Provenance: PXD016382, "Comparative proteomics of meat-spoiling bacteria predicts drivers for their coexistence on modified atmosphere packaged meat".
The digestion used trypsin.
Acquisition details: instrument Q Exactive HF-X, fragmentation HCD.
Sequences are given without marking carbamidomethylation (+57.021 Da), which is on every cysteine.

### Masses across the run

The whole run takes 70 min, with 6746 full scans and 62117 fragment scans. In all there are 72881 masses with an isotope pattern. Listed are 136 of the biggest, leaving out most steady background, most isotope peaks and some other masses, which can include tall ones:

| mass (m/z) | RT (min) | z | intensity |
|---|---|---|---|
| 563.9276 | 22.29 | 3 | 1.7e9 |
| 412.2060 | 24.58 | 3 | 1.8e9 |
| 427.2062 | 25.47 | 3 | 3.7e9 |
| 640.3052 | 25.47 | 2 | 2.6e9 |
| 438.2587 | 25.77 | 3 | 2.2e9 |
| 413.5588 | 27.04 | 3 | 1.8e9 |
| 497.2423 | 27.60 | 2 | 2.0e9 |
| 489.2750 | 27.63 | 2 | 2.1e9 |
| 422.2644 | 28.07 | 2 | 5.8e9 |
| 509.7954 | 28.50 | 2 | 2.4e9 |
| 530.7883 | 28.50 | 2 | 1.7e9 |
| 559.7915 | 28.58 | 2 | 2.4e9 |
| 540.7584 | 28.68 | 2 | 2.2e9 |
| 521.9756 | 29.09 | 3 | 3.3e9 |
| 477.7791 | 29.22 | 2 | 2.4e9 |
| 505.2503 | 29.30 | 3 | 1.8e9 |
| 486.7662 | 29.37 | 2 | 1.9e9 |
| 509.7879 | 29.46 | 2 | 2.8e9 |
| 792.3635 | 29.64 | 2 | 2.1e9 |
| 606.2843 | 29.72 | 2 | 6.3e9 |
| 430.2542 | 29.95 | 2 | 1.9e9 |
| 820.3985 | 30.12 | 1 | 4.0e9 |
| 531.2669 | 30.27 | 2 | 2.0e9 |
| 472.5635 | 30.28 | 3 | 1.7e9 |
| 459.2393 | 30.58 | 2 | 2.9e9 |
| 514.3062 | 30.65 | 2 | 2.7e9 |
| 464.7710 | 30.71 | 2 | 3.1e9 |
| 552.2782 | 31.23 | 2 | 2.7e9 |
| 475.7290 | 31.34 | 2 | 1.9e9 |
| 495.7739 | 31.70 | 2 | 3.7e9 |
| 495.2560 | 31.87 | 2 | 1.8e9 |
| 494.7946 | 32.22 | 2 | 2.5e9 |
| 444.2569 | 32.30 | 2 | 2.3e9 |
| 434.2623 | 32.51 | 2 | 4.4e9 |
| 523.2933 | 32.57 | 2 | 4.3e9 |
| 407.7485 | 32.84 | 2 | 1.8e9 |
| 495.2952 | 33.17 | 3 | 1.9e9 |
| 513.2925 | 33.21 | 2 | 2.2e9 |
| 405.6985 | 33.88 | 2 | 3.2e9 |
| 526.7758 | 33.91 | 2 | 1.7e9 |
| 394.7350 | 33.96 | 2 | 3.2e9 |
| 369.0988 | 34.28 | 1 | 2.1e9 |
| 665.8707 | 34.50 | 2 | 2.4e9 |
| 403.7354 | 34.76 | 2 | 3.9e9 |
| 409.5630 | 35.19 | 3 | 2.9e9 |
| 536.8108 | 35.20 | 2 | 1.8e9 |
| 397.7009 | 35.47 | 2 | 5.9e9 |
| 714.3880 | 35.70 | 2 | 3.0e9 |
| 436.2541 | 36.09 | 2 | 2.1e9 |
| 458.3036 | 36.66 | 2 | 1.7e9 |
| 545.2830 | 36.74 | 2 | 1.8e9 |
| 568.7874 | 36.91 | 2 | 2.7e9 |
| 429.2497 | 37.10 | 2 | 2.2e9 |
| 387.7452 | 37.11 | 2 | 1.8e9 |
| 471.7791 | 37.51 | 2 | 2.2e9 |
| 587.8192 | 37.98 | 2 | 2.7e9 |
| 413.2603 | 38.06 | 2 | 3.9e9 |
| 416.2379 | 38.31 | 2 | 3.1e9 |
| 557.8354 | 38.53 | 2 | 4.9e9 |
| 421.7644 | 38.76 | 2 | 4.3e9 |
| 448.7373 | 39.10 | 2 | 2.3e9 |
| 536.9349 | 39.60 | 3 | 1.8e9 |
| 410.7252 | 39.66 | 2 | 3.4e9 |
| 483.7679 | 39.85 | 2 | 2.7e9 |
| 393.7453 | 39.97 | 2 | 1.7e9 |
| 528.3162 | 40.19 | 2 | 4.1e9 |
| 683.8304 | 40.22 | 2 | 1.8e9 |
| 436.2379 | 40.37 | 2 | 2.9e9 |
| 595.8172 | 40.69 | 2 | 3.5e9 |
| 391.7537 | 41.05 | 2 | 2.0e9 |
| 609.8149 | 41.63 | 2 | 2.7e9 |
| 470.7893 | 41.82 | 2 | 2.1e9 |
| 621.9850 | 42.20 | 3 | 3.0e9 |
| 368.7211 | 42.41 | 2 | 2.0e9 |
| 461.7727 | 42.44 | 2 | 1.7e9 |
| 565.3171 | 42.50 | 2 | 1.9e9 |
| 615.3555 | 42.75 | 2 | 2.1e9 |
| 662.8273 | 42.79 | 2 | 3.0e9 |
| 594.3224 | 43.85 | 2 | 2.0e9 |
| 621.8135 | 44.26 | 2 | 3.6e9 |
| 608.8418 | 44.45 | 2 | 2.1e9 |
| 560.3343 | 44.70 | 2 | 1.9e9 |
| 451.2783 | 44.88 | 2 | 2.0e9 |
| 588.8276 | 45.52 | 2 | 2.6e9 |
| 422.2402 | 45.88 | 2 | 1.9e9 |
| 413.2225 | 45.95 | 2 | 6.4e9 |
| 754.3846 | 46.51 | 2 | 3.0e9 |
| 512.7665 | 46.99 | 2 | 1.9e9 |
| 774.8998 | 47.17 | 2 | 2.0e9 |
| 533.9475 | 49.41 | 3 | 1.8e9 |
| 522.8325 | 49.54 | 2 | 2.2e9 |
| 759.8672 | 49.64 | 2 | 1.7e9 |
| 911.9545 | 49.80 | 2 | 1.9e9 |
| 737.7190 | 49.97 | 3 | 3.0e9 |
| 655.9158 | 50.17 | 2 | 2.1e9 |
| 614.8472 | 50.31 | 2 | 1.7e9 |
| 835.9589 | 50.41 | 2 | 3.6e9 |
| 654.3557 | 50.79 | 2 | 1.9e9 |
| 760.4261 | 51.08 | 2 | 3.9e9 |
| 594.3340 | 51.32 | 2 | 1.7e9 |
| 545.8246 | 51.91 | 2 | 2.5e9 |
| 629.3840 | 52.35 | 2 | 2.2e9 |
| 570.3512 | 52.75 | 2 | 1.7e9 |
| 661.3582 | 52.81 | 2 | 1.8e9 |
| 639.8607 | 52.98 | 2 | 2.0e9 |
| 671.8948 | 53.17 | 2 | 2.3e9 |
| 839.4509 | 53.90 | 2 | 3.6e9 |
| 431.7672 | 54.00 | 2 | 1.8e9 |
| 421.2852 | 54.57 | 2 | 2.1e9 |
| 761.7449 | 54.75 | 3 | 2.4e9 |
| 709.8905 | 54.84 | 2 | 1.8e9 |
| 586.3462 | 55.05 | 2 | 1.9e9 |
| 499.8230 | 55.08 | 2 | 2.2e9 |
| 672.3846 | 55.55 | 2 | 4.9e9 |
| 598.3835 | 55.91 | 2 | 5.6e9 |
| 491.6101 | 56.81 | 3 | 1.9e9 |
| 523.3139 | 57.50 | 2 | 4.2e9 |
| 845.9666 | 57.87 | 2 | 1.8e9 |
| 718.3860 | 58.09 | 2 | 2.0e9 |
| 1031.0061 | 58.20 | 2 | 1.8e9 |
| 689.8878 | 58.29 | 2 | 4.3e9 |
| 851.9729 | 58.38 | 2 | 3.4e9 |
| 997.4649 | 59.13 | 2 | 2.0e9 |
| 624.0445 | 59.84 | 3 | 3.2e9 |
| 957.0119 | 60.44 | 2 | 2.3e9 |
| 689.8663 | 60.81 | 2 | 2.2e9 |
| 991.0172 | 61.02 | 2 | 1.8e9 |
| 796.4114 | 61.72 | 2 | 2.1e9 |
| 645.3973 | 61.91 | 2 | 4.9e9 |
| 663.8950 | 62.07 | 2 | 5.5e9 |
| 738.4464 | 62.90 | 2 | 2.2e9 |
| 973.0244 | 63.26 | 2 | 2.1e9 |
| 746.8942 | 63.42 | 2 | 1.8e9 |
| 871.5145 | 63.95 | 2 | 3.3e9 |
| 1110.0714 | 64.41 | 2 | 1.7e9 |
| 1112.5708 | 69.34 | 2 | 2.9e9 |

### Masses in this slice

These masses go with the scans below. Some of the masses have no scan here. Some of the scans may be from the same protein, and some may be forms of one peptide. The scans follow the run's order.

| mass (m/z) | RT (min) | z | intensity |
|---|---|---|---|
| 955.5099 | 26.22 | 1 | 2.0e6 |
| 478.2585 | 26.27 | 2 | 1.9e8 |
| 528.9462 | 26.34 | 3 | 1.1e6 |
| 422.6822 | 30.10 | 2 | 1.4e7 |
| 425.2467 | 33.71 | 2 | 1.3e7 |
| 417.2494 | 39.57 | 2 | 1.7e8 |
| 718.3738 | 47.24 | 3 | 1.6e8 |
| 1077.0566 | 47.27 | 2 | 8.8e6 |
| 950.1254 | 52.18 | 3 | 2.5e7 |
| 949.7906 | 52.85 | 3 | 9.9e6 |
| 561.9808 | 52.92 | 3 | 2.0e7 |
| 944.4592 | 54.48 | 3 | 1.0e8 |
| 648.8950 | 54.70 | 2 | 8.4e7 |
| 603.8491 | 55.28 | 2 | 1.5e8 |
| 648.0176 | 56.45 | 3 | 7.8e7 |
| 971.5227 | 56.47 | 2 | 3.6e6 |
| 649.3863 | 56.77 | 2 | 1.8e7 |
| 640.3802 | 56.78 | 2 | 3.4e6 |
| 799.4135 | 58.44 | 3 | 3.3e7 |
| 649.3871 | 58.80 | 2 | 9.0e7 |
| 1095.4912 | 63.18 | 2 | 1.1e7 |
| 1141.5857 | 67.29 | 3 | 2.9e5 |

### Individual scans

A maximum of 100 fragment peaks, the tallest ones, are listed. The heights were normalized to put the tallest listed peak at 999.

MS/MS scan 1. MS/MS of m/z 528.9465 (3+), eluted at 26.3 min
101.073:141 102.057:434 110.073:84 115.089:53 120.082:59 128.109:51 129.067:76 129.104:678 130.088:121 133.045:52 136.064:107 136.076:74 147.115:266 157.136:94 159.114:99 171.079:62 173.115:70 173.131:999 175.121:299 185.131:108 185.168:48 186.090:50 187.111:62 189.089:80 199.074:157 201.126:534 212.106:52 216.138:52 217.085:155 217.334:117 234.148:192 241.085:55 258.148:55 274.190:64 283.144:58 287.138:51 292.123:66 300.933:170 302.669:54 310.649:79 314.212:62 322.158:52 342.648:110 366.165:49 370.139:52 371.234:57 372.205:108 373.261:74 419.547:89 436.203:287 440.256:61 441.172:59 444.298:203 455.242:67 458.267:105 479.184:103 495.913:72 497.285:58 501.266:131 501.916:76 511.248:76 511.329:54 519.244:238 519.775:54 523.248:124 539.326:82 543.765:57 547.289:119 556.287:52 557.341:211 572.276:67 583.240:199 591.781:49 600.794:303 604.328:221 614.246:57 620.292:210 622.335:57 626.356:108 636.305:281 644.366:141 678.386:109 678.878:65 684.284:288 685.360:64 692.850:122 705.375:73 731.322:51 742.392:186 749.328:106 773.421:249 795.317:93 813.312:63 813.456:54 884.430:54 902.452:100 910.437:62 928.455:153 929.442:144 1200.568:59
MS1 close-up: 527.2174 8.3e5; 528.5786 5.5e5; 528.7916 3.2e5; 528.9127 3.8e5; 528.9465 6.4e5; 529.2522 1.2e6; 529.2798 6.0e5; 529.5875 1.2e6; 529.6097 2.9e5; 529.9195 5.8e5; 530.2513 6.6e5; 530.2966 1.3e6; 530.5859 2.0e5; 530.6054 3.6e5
Candidate: TVIAGGGTDAGSQHVSK (99%)
Labelled peaks:
101.073 → imm. Q
110.073 → imm. H
129.104 → y1-18
130.088 → y1-17
147.115 → y1
173.131 → a2
186.090 → internal-AGG
201.126 → b2
216.138 → y2-18
234.148 → y2
314.212 → b3
543.765 → y11^2+
572.276 → y12^2+
591.781 → y13-18^2+
600.794 → y13^2+
636.305 → y14^2+
685.360 → y6
692.850 → y15^2+
742.392 → y7
910.437 → y9-18
928.455 → y9
1200.568 → y13

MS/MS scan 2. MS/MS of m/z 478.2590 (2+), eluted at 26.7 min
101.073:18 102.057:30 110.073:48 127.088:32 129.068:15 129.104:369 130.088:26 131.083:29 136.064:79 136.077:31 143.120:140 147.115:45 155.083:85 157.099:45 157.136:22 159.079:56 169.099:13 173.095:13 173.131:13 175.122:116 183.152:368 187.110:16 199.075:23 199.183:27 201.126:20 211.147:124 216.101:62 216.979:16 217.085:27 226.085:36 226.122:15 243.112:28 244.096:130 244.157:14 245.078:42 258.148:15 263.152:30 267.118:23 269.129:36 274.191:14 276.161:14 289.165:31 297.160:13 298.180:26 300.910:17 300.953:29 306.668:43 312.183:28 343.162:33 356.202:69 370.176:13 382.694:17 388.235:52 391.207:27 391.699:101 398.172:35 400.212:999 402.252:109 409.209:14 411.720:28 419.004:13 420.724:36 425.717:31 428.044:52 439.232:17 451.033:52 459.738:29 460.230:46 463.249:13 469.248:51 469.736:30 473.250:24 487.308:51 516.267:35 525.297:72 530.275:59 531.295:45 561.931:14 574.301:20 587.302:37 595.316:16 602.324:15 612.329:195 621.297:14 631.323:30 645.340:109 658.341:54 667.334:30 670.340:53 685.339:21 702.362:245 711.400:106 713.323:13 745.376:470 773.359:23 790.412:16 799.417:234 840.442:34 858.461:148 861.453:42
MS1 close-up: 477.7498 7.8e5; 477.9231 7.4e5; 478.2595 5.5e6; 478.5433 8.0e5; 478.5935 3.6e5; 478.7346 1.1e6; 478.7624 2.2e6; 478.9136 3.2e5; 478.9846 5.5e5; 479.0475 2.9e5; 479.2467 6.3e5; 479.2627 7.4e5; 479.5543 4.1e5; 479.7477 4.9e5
Candidate: GVPGNEGAVR (99%)
Labelled peaks:
102.057 → imm. E
129.104 → a2
157.099 → b2
175.122 → y1
269.129 → internal-PGN
274.191 → y2
391.207 → y8-18^2+
391.699 → y8-17^2+
398.172 → internal-PGNE
400.212 → y8^2+
402.252 → y4
469.248 → precursor-18^2+
531.295 → y5
645.340 → y6
685.339 → y7-17
702.362 → y7
799.417 → y8

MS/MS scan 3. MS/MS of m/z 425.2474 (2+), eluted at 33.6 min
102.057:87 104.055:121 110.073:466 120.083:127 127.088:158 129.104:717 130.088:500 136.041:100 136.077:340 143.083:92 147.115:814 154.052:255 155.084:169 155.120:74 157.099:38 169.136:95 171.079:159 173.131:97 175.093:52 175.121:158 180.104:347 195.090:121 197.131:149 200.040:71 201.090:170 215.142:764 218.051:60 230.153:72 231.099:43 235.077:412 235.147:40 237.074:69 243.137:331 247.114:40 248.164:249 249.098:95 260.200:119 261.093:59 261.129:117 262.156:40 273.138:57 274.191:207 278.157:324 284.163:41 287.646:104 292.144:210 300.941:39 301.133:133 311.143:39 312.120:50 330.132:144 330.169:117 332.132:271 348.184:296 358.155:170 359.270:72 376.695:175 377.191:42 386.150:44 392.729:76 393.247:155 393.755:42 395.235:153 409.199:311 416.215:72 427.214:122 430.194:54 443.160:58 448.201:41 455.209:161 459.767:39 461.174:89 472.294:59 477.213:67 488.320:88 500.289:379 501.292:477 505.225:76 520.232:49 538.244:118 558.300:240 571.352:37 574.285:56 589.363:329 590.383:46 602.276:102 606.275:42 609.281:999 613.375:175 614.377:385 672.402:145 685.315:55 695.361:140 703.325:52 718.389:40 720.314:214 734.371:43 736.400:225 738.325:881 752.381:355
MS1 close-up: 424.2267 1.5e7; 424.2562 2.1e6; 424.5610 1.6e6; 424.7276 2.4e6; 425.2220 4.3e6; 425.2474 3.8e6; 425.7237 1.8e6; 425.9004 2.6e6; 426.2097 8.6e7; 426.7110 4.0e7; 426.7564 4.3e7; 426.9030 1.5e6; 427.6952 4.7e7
Candidate: LM(+15.99)TEVIK (90%)
Labelled peaks:
102.057 → imm. E
104.055 → imm. M
129.104 → y1-18
130.088 → y1-17
147.115 → y1
197.131 → b2-64
260.200 → y2
261.129 → b2
359.270 → y3
393.247 → precursor-64^2+
571.352 → y5-18
589.363 → y5
672.402 → y6-64
718.389 → y6-18
736.400 → y6

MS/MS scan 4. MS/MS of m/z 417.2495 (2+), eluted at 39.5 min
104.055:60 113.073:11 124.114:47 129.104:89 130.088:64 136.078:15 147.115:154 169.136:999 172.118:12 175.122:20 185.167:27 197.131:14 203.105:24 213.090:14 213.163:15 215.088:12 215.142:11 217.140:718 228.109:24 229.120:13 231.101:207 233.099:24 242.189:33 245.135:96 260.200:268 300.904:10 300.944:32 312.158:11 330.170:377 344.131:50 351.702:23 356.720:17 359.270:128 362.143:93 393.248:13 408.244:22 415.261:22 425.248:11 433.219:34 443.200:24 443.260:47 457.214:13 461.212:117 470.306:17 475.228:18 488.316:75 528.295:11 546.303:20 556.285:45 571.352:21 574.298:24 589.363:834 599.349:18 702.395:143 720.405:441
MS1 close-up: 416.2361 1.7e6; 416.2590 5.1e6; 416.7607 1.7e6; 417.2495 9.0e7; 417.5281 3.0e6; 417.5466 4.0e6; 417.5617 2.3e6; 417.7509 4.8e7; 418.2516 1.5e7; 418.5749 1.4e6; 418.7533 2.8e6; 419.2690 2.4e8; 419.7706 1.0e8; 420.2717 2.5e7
Relative to scan 3, this peptide measures about 16.00 Da lighter. The peaks in common include scan 3's y1, y2, y3 and y5. Moved by the same mass: that scan's b2 to 245.135, y6 to 720.405.
Candidate: LMTEVIK (99%)
Labelled peaks:
104.055 → imm. M
129.104 → y1-18
130.088 → y1-17
147.115 → y1
185.167 → internal-VI-28
203.105 → internal-TE-28
213.090 → internal-TE-18
213.163 → internal-VI
215.088 → internal-MT-18
217.140 → a2
229.120 → internal-EV
231.101 → internal-TE
233.099 → internal-MT
242.189 → y2-18
245.135 → b2
260.200 → y2
312.158 → internal-TEV-18
330.170 → internal-TEV
344.131 → internal-MTE-18
351.702 → y6-18^2+
359.270 → y3
362.143 → internal-MTE
408.244 → precursor-18^2+
457.214 → b4-18
461.212 → internal-MTEV
470.306 → y4-18
475.228 → b4
488.316 → y4
546.303 → a5
556.285 → b5-18
571.352 → y5-18
574.298 → b5
589.363 → y5
702.395 → y6-18
720.405 → y6

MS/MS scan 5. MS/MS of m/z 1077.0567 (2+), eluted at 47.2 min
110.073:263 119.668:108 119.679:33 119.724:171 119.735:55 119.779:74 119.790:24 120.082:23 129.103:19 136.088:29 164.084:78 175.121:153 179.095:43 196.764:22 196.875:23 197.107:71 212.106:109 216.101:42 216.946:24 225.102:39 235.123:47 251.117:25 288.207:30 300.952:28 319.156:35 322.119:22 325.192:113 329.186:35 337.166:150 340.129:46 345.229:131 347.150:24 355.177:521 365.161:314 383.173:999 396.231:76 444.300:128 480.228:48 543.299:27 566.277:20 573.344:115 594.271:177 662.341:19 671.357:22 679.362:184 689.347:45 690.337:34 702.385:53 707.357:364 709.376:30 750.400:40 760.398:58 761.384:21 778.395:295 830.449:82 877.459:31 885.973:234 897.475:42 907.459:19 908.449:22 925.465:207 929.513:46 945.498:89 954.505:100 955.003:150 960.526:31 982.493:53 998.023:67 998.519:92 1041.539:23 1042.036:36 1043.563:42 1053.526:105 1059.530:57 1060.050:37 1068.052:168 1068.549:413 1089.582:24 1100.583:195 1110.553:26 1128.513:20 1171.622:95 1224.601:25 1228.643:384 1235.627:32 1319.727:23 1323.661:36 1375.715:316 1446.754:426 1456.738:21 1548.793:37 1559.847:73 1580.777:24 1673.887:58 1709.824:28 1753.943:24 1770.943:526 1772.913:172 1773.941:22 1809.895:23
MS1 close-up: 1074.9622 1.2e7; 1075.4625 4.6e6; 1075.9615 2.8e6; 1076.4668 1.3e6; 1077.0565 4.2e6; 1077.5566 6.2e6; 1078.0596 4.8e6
Candidate: ASSHPNIAFGAGNVQEEVGLR (99%)
Labelled peaks:
110.073 → imm. H
120.082 → imm. F
175.121 → y1
197.107 → internal-SH-28
212.106 → internal-PN
225.102 → internal-SH
235.123 → internal-HP
288.207 → y2
325.192 → internal-PNI
345.229 → y3
355.177 → a4
365.161 → b4-18
383.173 → b4
396.231 → internal-PNIA
444.300 → y4
480.228 → b5
543.299 → internal-PNIAF
566.277 → a6
573.344 → y5
594.271 → b6
662.341 → b14^2+
679.362 → y13-18^2+
689.347 → b7-18
690.337 → b7-17
702.385 → y6
707.357 → b7
750.400 → a8
778.395 → b8
830.449 → y7
877.459 → y17-17^2+
885.973 → y17^2+
897.475 → a9
907.459 → b9-18
925.465 → b9
929.513 → y8
945.498 → y18-18^2+
954.505 → y18^2+
955.003 → y18^2+ isotope
982.493 → b10
998.023 → y19^2+
998.519 → y19^2+ isotope
1041.539 → y20^2+
1042.036 → y20^2+ isotope
1043.563 → y9
1053.526 → b11
1068.052 → precursor-18^2+
1068.549 → precursor-17^2+
1100.583 → y10
1110.553 → b12
1171.622 → y11
1224.601 → b13
1228.643 → y12
1323.661 → b14
1375.715 → y13
1446.754 → y14
1559.847 → y15
1580.777 → b16
1673.887 → y16
1709.824 → b17
1770.943 → y17

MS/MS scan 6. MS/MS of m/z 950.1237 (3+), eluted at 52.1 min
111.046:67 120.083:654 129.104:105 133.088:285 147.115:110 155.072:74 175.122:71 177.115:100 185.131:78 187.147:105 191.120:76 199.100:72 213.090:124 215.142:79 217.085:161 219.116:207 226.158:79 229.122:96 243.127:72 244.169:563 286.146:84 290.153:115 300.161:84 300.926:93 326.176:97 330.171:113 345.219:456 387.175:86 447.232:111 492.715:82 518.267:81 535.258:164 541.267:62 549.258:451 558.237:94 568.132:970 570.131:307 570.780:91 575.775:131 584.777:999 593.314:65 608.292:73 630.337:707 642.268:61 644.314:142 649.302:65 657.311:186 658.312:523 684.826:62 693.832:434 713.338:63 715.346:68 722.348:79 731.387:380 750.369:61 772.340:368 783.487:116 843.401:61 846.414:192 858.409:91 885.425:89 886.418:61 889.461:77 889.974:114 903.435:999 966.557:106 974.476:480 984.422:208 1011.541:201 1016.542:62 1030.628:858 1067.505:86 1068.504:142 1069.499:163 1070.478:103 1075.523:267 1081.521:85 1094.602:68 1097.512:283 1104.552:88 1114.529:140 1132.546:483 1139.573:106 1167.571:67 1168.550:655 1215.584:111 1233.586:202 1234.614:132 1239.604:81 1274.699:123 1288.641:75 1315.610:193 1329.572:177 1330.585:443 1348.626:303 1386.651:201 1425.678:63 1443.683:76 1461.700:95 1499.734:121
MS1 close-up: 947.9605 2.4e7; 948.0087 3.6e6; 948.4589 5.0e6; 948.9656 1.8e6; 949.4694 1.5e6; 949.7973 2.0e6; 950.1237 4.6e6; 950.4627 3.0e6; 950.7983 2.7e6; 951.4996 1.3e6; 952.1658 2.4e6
Candidate: TATHM(+15.99)VDPDIAFALDTGTAGDTPGMTPK isolated at M+1 (95%)
Labelled peaks:
120.083 → imm. F
129.104 → y1-18
147.115 → y1
185.131 → internal-IA
191.120 → internal-AF-28
213.090 → internal-DP
217.085 → internal-DT
219.116 → internal-AF
226.158 → y2-18
229.122 → internal-DI
244.169 → y2
290.153 → internal-AFA
300.161 → internal-DIA
326.176 → internal-PDI
330.171 → internal-LDT
345.219 → y3
387.175 → internal-TPGM
447.232 → internal-DIAF
492.715 → b9^2+
549.258 → b10^2+
558.237 → b5
575.775 → b11-18^2+
584.777 → b11^2+
593.314 → b6-64
608.292 → y13-18^2+
630.337 → y6
649.302 → b12-18^2+
657.311 → b6
658.312 → b12^2+
684.826 → b13-18^2+
693.832 → b13^2+
722.348 → y15-18^2+
731.387 → y7
750.369 → b14^2+
772.340 → b7
846.414 → y8
858.409 → b16^2+
885.425 → y9-18
886.418 → y9-17
903.435 → y9
974.476 → y10
984.422 → b9
1075.523 → y11
1097.512 → b10
1104.552 → b11-64
1114.529 → y12-18
1132.546 → y12
1168.550 → b11
1215.584 → y13-18
1233.586 → y13
1315.610 → b12
1348.626 → y14
1386.651 → b13
1443.683 → y15-18
1461.700 → y15
1499.734 → b14

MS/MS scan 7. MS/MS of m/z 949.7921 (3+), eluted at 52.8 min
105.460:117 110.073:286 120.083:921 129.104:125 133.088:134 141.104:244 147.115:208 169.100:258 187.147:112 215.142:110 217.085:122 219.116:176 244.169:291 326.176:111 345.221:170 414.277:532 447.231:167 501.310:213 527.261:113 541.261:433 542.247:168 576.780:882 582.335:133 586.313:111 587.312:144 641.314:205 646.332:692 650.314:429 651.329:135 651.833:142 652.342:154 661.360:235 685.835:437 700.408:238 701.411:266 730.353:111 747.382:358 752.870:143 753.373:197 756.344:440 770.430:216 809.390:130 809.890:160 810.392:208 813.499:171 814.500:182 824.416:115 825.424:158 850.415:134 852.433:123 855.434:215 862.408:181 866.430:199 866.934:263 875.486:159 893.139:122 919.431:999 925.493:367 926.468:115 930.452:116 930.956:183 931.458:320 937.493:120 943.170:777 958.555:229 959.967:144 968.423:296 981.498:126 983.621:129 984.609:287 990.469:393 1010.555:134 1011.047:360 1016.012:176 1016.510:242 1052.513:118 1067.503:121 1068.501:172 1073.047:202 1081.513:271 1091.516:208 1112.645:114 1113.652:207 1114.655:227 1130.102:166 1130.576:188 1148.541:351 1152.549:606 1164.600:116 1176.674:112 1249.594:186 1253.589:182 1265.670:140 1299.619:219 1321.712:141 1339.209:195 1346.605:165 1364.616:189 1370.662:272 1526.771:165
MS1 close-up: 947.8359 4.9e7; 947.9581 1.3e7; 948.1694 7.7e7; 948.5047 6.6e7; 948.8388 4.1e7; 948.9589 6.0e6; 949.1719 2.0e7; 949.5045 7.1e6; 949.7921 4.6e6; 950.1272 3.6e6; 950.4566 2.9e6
Candidate: TATHMVDPDIAFALDTGTAGDTPGM(+15.99)TPK (99%)
Labelled peaks:
110.073 → imm. H
120.083 → imm. F
129.104 → y1-18
147.115 → y1
217.085 → internal-DT
219.116 → internal-AF
244.169 → y2
326.176 → internal-PDI
345.221 → y3
447.231 → internal-DIAF
541.261 → b10^2+
542.247 → b5
576.780 → b11^2+
582.335 → y6-64
641.314 → b6
646.332 → y6
650.314 → b12^2+
685.835 → b13^2+
730.353 → y7-17
747.382 → y7
756.344 → b7
850.415 → b16^2+
855.434 → y9-64
862.408 → y8
919.431 → y9
926.468 → y10-64
931.458 → y19-18^2+
968.423 → b9
990.469 → y10
1081.513 → b10
1091.516 → y11
1148.541 → y12
1152.549 → b11
1249.594 → y13
1299.619 → b12
1346.605 → y14-18
1364.616 → y14
1370.662 → b13

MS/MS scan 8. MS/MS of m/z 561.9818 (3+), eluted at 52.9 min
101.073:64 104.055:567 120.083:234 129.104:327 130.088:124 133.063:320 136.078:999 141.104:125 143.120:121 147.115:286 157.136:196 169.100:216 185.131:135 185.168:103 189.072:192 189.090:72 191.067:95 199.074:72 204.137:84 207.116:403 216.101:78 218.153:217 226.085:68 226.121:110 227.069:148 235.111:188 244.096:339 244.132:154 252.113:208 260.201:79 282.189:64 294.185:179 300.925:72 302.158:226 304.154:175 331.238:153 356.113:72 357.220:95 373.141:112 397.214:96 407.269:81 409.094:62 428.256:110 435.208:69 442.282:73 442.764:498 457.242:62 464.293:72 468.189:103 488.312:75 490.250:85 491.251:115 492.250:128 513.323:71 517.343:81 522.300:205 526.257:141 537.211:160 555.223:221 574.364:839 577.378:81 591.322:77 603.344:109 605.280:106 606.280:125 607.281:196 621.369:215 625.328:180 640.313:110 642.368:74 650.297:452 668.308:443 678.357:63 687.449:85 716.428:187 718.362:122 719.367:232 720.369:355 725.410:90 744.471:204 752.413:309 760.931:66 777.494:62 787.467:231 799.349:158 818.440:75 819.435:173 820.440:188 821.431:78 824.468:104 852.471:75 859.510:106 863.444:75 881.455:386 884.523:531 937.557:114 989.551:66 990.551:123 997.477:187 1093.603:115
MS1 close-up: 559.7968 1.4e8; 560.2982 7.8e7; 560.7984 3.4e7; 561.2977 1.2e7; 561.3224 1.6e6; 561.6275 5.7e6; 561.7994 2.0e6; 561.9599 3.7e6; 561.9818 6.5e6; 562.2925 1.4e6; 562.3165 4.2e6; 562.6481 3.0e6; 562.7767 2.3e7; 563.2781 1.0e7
Candidate: YADKISFDGLGSVIAK (90%)
Labelled peaks:
120.083 → imm. F
129.104 → y1-18
130.088 → y1-17
136.078 → imm. Y
147.115 → y1
207.116 → a2
218.153 → y2
226.121 → internal-GSV-18
235.111 → b2
244.132 → internal-GSV
331.238 → y3
357.220 → internal-DKI
428.256 → internal-ADKI
517.343 → y5
574.364 → y6
591.322 → b5
678.357 → b6
687.449 → y7
725.410 → y14^2+
744.471 → y8
752.413 → y15-17^2+
760.931 → y15^2+
989.551 → y10-17
997.477 → b9
1093.603 → y11
Another precursor seems to contribute: DQEMVDIFK (2+, m/z 562.78): b2 244.096, y2 294.185, b3 373.141, y3 407.269, y4 522.300, y5 621.369, y7 881.455

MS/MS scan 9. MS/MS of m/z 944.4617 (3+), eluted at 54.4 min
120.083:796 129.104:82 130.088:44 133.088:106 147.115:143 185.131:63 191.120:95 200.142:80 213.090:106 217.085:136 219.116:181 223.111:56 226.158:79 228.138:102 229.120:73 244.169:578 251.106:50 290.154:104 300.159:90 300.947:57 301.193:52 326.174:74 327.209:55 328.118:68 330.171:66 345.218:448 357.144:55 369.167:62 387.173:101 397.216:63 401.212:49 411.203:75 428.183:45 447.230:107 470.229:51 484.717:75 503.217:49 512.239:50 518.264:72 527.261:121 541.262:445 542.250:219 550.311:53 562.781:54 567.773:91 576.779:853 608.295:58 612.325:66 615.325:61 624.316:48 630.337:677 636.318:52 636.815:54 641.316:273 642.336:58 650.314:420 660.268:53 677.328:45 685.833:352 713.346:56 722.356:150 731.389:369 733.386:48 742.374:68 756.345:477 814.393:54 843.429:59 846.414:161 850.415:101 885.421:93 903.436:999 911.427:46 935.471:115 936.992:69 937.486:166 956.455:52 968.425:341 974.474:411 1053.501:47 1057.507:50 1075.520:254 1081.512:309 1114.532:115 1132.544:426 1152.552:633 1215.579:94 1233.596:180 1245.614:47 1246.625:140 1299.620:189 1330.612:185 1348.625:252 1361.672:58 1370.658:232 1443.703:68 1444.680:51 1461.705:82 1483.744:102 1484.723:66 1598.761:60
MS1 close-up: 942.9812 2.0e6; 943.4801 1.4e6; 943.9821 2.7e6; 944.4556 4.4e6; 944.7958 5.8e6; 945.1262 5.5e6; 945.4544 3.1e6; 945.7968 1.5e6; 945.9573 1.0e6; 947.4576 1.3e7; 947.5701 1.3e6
Compared with scan 7, this peptide measures about 15.99 Da lighter. Shared peaks include that scan's b12, b12^2+, b13, b13^2+, b16^2+, y1, y2 and y3. Moved by the same mass: that scan's y6 to 630.337, y7 to 731.389, y8 to 846.414, y9 to 903.436, y10 to 974.474.
Candidate: TATHMVDPDIAFALDTGTAGDTPGMTPK (99%)
Labelled peaks:
120.083 → imm. F
129.104 → y1-18
130.088 → y1-17
147.115 → y1
185.131 → internal-IA
191.120 → internal-AF-28
213.090 → internal-DP
217.085 → internal-DT
219.116 → internal-AF
226.158 → y2-18
229.120 → internal-DI
244.169 → y2
290.154 → internal-AFA
300.159 → internal-DIA
326.174 → internal-PDI
327.209 → y3-18
328.118 → internal-DPD
330.171 → internal-LDT
345.218 → y3
387.173 → internal-TPGM
397.216 → internal-PDIA
401.212 → internal-ALDT
411.203 → b4
447.230 → internal-DIAF
484.717 → b9^2+
541.262 → b10^2+
542.250 → b5
567.773 → b11-18^2+
576.779 → b11^2+
608.295 → y13-18^2+
612.325 → y6-18
615.325 → internal-PDIAFA
630.337 → y6
641.316 → b6
650.314 → b12^2+
685.833 → b13^2+
722.356 → y15-18^2+
731.389 → y7
742.374 → b14^2+
756.345 → b7
846.414 → y8
850.415 → b16^2+
885.421 → y9-18
903.436 → y9
956.455 → y10-18
968.425 → b9
974.474 → y10
1057.507 → y11-18
1075.520 → y11
1081.512 → b10
1114.532 → y12-18
1132.544 → y12
1152.552 → b11
1215.579 → y13-18
1233.596 → y13
1299.620 → b12
1330.612 → y14-18
1348.625 → y14
1370.658 → b13
1443.703 → y15-18
1444.680 → y15-17
1461.705 → y15
1483.744 → b14
1598.761 → b15

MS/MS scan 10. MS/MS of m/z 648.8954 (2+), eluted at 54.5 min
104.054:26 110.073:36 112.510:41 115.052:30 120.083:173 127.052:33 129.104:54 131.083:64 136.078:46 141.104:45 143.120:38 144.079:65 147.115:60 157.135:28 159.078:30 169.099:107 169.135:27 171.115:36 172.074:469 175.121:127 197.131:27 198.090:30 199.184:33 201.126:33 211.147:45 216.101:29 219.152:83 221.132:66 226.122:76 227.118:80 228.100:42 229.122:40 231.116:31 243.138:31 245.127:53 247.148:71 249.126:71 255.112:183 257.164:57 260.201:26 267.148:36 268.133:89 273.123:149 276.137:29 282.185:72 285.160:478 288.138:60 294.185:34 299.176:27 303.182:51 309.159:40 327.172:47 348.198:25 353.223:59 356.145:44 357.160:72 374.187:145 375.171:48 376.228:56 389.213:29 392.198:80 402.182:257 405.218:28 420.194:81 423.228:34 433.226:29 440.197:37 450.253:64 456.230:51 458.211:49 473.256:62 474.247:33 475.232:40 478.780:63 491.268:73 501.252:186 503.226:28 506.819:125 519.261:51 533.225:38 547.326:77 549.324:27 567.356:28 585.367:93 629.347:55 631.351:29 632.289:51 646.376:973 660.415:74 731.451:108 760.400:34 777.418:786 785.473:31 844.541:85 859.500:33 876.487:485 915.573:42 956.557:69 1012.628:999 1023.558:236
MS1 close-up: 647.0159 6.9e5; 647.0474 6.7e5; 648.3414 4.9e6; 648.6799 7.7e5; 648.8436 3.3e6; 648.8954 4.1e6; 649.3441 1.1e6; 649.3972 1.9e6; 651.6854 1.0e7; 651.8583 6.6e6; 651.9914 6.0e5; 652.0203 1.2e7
Candidate: NGIPALAITVATR (99%)
Labelled peaks:
144.079 → a2
172.074 → b2
175.121 → y1
257.164 → a3
267.148 → b3-18
268.133 → b3-17
282.185 → internal-IPA
285.160 → b3
353.223 → internal-PALA
506.819 → y10^2+
547.326 → y5
567.356 → internal-PALAIT
660.415 → y6
731.451 → y7
844.541 → y8
915.573 → y9
1012.628 → y10
Another precursor seems to contribute: GGGTFVMPVFQR (2+, m/z 648.34): b2 115.052, b4 273.123, y2 303.182, b5 420.194, y3 450.253, b6 519.261, y4 549.324, y5 646.376, y6 777.418, y7 876.487, y8 1023.558

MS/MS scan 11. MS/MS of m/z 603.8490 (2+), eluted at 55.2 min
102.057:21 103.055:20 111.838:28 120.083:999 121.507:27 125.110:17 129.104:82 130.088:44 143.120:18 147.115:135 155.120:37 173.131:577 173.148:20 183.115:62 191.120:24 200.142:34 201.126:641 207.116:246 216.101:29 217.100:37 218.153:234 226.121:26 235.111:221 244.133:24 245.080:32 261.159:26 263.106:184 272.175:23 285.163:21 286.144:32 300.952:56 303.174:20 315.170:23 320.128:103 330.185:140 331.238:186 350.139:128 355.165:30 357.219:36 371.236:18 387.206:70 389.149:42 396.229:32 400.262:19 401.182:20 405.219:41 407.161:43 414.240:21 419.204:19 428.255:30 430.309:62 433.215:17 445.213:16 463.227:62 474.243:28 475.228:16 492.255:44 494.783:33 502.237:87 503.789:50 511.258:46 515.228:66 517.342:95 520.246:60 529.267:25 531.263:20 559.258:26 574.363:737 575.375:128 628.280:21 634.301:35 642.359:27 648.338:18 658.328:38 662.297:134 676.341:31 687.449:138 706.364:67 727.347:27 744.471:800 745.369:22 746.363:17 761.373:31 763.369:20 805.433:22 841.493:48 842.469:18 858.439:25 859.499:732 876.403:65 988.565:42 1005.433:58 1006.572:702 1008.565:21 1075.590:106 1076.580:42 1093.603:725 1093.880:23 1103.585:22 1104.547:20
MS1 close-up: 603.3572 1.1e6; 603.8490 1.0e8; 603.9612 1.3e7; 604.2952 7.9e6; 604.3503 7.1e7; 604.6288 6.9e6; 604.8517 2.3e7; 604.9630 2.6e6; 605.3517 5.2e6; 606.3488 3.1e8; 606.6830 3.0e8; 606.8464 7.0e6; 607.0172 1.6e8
Compared with scan 8, the neutral mass is about 477.24 Da lighter. The peaks in common include that scan's y1, y2, y3, y5, y6, y7, y8 and y11. Moved by the same mass: that scan's b9 to 520.246 (b5 here).
Candidate: ISFDGLGSVIAK (99%)
Labelled peaks:
120.083 → imm. F
129.104 → y1-18
130.088 → y1-17
147.115 → y1
173.131 → a2
183.115 → b2-18
200.142 → y2-18
201.126 → b2
207.116 → internal-SF-28
217.100 → internal-SF-18
218.153 → y2
226.121 → internal-GSV-18
235.111 → internal-SF
244.133 → internal-GSV
263.106 → internal-FD
286.144 → internal-DGL
315.170 → internal-GLGS
320.128 → internal-FDG
330.185 → b3-18
331.238 → y3
350.139 → internal-SFD
357.219 → internal-LGSV
371.236 → internal-SVIA
407.161 → internal-SFDG
430.309 → y4
433.215 → internal-FDGL
445.213 → b4-18
463.227 → b4
492.255 → a5
494.783 → y10-18^2+
502.237 → b5-18
503.789 → y10^2+
517.342 → y5
520.246 → b5
574.363 → y6
687.449 → y7
744.471 → y8
841.493 → y9-18
842.469 → y9-17
858.439 → b9-18
859.499 → y9
988.565 → y10-18
1006.572 → y10
1075.590 → y11-18
1076.580 → y11-17
1093.603 → y11
Another precursor seems to contribute: REDNFVDEVMSQVNK (3+, m/z 603.96): y2 261.159, b3 401.182, b4 515.228, b5 662.297, y6 706.364, b6 761.373, y7 805.433

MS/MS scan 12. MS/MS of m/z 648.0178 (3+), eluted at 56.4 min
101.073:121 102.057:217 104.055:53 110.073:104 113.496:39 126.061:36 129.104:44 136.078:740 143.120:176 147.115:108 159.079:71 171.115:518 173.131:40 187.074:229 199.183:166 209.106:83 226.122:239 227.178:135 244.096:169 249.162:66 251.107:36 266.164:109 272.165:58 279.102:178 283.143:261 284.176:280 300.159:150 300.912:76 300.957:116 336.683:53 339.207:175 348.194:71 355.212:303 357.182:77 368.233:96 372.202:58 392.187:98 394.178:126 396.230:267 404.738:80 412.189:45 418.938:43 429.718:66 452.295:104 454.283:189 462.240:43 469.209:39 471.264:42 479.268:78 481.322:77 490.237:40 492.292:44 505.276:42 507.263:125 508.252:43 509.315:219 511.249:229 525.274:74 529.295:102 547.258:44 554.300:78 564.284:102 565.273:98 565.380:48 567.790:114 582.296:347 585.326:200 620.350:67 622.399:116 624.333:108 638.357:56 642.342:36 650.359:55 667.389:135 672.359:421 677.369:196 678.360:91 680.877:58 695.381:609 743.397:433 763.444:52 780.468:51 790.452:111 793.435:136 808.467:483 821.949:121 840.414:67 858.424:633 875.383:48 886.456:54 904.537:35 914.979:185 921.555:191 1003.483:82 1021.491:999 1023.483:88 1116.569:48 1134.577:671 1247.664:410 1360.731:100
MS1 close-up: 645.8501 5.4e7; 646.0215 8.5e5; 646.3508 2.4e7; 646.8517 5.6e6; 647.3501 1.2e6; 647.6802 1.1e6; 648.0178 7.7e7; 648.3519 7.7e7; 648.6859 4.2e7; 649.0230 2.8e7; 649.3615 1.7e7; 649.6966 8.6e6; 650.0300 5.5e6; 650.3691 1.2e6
Candidate: LGEGPQIIIYDASMVAHK (99%)
Labelled peaks:
101.073 → imm. Q
102.057 → imm. E
104.055 → imm. M
110.073 → imm. H
129.104 → y1-18
136.078 → imm. Y
143.120 → a2
147.115 → y1
159.079 → internal-AS
171.115 → b2
187.074 → internal-GE
199.183 → internal-II-28
209.106 → internal-AH
226.122 → internal-PQ
227.178 → internal-II
244.096 → internal-GEG
251.107 → internal-YD-28
266.164 → y2-18
272.165 → a3
279.102 → internal-YD
283.143 → internal-GPQ
284.176 → y2
300.159 → b3
336.683 → y6^2+
339.207 → internal-PQI
355.212 → y3
357.182 → b4
372.202 → y7^2+
392.187 → internal-IYD
396.230 → internal-GPQI
412.189 → internal-EGPQ
429.718 → y8^2+
452.295 → internal-PQII
454.283 → y4
505.276 → internal-IIYD
511.249 → y9^2+
554.300 → a6
564.284 → b6-18
565.273 → b6-17
565.380 → internal-PQIII
567.790 → y10^2+
582.296 → b6
585.326 → y5
624.333 → y11^2+
642.342 → precursor-17^3+
667.389 → a7
672.359 → y6
677.369 → b7-18
678.360 → b7-17
680.877 → y12^2+
695.381 → b7
743.397 → y7
780.468 → a8
790.452 → b8-18
793.435 → y14^2+
808.467 → b8
821.949 → y15^2+
840.414 → y8-18
858.424 → y8
914.979 → y17^2+
921.555 → b9
1003.483 → y9-18
1021.491 → y9
1116.569 → y10-18
1134.577 → y10
1247.664 → y11

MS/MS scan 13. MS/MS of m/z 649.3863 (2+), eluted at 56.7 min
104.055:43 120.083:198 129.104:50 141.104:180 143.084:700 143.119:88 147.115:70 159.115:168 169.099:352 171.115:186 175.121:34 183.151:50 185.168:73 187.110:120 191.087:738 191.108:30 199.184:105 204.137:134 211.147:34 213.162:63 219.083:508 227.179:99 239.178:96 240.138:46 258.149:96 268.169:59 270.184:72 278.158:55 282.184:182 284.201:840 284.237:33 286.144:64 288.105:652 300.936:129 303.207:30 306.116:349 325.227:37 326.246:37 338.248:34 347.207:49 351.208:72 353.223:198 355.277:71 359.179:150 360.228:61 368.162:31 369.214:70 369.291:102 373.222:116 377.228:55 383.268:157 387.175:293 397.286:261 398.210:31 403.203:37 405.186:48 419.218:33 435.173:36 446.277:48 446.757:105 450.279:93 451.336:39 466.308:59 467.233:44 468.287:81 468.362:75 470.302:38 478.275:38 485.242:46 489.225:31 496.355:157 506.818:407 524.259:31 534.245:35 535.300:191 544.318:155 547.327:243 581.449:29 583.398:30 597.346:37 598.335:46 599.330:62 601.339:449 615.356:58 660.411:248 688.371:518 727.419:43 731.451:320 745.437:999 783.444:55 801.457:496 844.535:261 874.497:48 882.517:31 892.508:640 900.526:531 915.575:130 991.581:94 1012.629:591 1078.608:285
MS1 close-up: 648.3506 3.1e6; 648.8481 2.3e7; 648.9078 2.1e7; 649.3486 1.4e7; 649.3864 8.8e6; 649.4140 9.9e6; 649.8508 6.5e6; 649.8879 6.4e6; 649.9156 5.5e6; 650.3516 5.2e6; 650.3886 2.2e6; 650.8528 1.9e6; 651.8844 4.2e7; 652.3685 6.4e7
Relative to scan 10, the neutral mass is about 0.98 Da heavier. Recurring here: that scan's y1, y5, y6, y7, y8, y9, y10 and y10^2+. Moved by the same mass: scan 10's b3 to 286.144.
Candidate: N(+0.98)GIPALAITVATR (85%) / anything else (15%)
Labelled peaks:
175.121 → y1
258.149 → a3
286.144 → b3
347.207 → y3
446.277 → y4
506.818 → y10^2+
547.327 → y5
660.411 → y6
731.451 → y7
844.535 → y8
915.575 → y9
1012.629 → y10

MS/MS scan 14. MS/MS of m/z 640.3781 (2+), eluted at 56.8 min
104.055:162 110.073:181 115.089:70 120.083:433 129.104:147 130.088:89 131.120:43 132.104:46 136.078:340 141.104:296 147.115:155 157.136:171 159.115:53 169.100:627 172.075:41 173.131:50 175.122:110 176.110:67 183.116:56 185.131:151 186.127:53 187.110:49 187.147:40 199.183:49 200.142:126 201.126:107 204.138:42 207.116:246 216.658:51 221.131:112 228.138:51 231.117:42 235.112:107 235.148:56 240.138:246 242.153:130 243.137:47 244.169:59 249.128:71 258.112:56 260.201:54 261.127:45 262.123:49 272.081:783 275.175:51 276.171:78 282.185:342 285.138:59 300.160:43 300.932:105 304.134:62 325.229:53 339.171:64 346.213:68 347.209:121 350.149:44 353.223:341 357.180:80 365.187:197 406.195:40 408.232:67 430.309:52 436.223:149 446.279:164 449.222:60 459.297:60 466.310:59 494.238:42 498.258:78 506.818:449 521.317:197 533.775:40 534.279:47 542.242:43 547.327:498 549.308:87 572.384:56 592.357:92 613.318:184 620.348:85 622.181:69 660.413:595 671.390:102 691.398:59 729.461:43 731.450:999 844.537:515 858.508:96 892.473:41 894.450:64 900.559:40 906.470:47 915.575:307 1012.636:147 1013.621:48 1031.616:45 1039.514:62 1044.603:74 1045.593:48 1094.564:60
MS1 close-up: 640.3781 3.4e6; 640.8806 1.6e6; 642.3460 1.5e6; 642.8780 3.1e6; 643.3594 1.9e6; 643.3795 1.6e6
Relative to scan 10, this peptide measures about 17.03 Da lighter. Shared peaks include that scan's y1, y5, y6, y7, y8, y9, y10 and y10^2+.
Candidate: N(-17.03)GIPALAITVATR (60%) / anything else (40%)
Labelled peaks:
175.122 → y1
240.138 → a3
276.171 → y2
282.185 → internal-IPA
347.209 → y3
353.223 → internal-PALA
365.187 → b4
408.232 → a5
436.223 → b5
446.279 → y4
466.310 → internal-PALAI
506.818 → y10^2+
521.317 → a6
547.327 → y5
549.308 → b6
592.357 → a7
620.348 → b7
660.413 → y6
731.450 → y7
844.537 → y8
915.575 → y9
1012.636 → y10

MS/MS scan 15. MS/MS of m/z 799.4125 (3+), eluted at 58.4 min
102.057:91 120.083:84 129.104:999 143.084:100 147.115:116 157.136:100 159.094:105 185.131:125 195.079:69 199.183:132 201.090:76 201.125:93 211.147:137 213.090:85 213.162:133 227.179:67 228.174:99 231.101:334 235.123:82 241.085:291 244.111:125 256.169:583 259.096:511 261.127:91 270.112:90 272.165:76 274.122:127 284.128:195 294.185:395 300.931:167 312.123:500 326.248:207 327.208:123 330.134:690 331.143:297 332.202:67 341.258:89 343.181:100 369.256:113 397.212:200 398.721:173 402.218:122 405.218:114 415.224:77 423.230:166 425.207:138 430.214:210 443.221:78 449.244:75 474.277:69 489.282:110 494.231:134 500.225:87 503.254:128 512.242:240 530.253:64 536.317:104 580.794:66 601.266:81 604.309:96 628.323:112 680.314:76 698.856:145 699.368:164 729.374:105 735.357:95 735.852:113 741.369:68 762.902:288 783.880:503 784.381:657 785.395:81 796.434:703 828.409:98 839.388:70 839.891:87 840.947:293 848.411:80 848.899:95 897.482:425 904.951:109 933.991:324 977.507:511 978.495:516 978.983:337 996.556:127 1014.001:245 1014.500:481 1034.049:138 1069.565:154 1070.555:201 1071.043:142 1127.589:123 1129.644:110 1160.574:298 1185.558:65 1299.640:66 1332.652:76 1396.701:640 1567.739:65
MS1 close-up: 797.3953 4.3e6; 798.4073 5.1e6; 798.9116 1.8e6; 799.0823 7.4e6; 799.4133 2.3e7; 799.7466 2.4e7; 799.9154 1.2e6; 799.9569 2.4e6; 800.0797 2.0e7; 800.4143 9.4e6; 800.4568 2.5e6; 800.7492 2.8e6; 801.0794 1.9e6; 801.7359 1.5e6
Candidate: EEALSWGVKPGDMVTPYIEFK (99%)
Labelled peaks:
102.057 → a1
120.083 → imm. F
129.104 → y1-18
147.115 → y1
157.136 → internal-AL-28
159.094 → imm. W
185.131 → internal-AL
201.090 → internal-EA
201.125 → internal-LS
228.174 → internal-VK
231.101 → a2
241.085 → b2-18
244.111 → internal-WG
259.096 → b2
261.127 → internal-PY
270.112 → internal-PGD
272.165 → internal-ALS
274.122 → internal-SW
294.185 → y2
312.123 → b3-18
330.134 → b3
331.143 → internal-SWG
343.181 → internal-WGV
398.721 → y6^2+
405.218 → y3-18
415.224 → a4
423.230 → y3
425.207 → b4-18
430.214 → internal-SWGV
443.221 → b4
449.244 → y7^2+
500.225 → internal-PGDMV
503.254 → internal-PYIE
512.242 → b5-18
530.253 → b5
536.317 → y4
698.856 → y12^2+
741.369 → b14-18^2+
762.902 → y13^2+
796.434 → y6
840.947 → y15^2+
897.482 → y7
933.991 → y16^2+
977.507 → y17^2+
978.495 → b18-18^2+
978.983 → b18-17^2+
996.556 → y8
1034.049 → y18^2+
1069.565 → y19^2+
1127.589 → y9
1299.640 → y11
1396.701 → y12

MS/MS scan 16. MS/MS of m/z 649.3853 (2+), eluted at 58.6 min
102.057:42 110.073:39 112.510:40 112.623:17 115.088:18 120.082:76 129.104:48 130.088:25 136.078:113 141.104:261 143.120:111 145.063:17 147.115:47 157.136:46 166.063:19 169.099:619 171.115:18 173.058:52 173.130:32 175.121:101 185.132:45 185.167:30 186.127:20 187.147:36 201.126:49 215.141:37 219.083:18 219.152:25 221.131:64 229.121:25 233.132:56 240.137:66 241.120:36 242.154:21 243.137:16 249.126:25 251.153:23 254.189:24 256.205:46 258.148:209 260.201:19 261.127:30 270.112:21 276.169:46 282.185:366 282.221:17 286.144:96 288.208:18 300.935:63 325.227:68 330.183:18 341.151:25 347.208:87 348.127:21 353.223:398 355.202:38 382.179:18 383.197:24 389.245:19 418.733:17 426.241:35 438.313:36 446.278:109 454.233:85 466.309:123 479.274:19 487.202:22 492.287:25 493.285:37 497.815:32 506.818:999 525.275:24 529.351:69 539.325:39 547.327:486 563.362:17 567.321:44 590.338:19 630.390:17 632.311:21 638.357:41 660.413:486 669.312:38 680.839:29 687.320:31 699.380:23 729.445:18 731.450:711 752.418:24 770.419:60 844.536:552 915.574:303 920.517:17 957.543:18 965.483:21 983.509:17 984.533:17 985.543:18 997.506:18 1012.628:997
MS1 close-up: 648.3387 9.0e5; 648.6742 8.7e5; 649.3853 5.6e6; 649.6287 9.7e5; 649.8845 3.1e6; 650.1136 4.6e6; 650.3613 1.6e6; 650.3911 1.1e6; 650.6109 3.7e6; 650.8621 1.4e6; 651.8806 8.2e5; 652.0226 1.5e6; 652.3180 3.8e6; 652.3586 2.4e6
The same precursor as scan 13, but 2 min later. Shared peaks include that scan's y4, y5, y6, y7, y8, y9, y10 and y10^2+.
Candidate: N(+0.98)GIPALAITVATR (98%)
Labelled peaks:
141.104 → internal-PA-28
143.120 → internal-GI-28
145.063 → a2
157.136 → internal-AL-28
169.099 → internal-PA
171.115 → internal-GI
173.058 → b2
173.130 → internal-TV-28
175.121 → y1
185.132 → internal-AL
187.147 → internal-IT-28
201.126 → internal-TV
215.141 → internal-IT
258.148 → a3
276.169 → y2
282.185 → internal-IPA
286.144 → b3
330.183 → y3-17
347.208 → y3
353.223 → internal-PALA
355.202 → a4
383.197 → b4
426.241 → a5
446.278 → y4
454.233 → b5
466.309 → internal-PALAI
497.815 → y10-18^2+
506.818 → y10^2+
539.325 → a6
547.327 → y5
563.362 → y11^2+
567.321 → b6
638.357 → b7
660.413 → y6
731.450 → y7
844.536 → y8
915.574 → y9
1012.628 → y10

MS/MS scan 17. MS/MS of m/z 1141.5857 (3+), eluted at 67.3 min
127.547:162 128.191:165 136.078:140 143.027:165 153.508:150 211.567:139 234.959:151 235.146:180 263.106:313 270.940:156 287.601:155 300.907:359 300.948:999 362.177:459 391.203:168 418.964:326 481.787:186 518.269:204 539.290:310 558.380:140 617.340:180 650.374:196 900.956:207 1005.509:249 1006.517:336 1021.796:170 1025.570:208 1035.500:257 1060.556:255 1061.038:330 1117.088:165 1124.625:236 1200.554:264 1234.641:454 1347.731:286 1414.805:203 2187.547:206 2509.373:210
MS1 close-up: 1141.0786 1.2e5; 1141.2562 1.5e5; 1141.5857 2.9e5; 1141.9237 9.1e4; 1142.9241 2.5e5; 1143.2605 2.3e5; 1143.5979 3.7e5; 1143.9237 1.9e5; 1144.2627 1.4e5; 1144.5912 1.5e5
Candidate: DFVVGVAEELEIPFQYTVIAGGGTDAGSQHVSK isolated at M+2 (55%) / anything else (45%)
Labelled peaks:
136.078 → imm. Y
263.106 → b2
362.177 → b3
518.269 → b5
617.340 → b6
1117.088 → y22^2+

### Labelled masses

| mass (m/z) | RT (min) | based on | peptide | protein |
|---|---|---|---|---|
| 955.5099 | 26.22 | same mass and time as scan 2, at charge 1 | GVPGNEGAVR | Peptidase M28 (A0A7Z8CZ77) |
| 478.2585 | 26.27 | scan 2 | GVPGNEGAVR | Peptidase M28 (A0A7Z8CZ77) |
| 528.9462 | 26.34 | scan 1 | TVIAGGGTDAGSQHVSK | Peptidase M28 (A0A7Z8CZ77) |
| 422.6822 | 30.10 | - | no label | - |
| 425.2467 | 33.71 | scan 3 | LM(+15.99)TEVIK | Peptidase M28 (A0A7Z8CZ77) |
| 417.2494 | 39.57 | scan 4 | LMTEVIK | Peptidase M28 (A0A7Z8CZ77) |
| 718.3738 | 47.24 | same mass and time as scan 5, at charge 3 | ASSHPNIAFGAGNVQEEVGLR | Peptidase M28 (A0A7Z8CZ77) |
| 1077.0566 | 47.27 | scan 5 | ASSHPNIAFGAGNVQEEVGLR | Peptidase M28 (A0A7Z8CZ77) |
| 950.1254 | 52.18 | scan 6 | TATHM(+15.99)VDPDIAFALDTGTAGDTPGMTPK isolated at M+1 | a variant or close relative of Peptidase M28 (A0A7Z8CZ77) |
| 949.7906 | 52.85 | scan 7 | TATHMVDPDIAFALDTGTAGDTPGM(+15.99)TPK | a variant or close relative of Peptidase M28 (A0A7Z8CZ77) |
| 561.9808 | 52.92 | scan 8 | YADKISFDGLGSVIAK | Peptidase M28 (A0A7Z8CZ77) |
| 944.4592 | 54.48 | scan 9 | TATHMVDPDIAFALDTGTAGDTPGMTPK | a variant or close relative of Peptidase M28 (A0A7Z8CZ77) |
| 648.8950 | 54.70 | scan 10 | NGIPALAITVATR | Peptidase M28 (A0A7Z8CZ77) |
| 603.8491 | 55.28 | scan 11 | ISFDGLGSVIAK | Peptidase M28 (A0A7Z8CZ77) |
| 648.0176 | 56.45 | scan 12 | LGEGPQIIIYDASMVAHK | Peptidase M28 (A0A7Z8CZ77) |
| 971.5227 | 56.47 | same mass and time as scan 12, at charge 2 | LGEGPQIIIYDASMVAHK | Peptidase M28 (A0A7Z8CZ77) |
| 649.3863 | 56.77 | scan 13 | N(+0.98)GIPALAITVATR | Peptidase M28 (A0A7Z8CZ77) |
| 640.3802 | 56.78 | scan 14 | N(-17.03)GIPALAITVATR (uncertain) | Peptidase M28 (A0A7Z8CZ77), if the peptide is right |
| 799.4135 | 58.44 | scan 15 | EEALSWGVKPGDMVTPYIEFK | Peptidase M28 (A0A7Z8CZ77) |
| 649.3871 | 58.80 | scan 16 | N(+0.98)GIPALAITVATR | Peptidase M28 (A0A7Z8CZ77) |
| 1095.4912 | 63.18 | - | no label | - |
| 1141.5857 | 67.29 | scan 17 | DFVVGVAEELEIPFQYTVIAGGGTDAGSQHVSK isolated at M+2 (uncertain) | Peptidase M28 (A0A7Z8CZ77), if the peptide is right |

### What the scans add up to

- Scans 1, 2, 3, 4, 5, 6, 7, 8, 9, 10, 11, 12, 13, 15 and 16: 10 peptides of Peptidase M28 (CKN69_08215, A0A7Z8CZ77) or of its close relatives. Scans 14 and 17 may belong here too.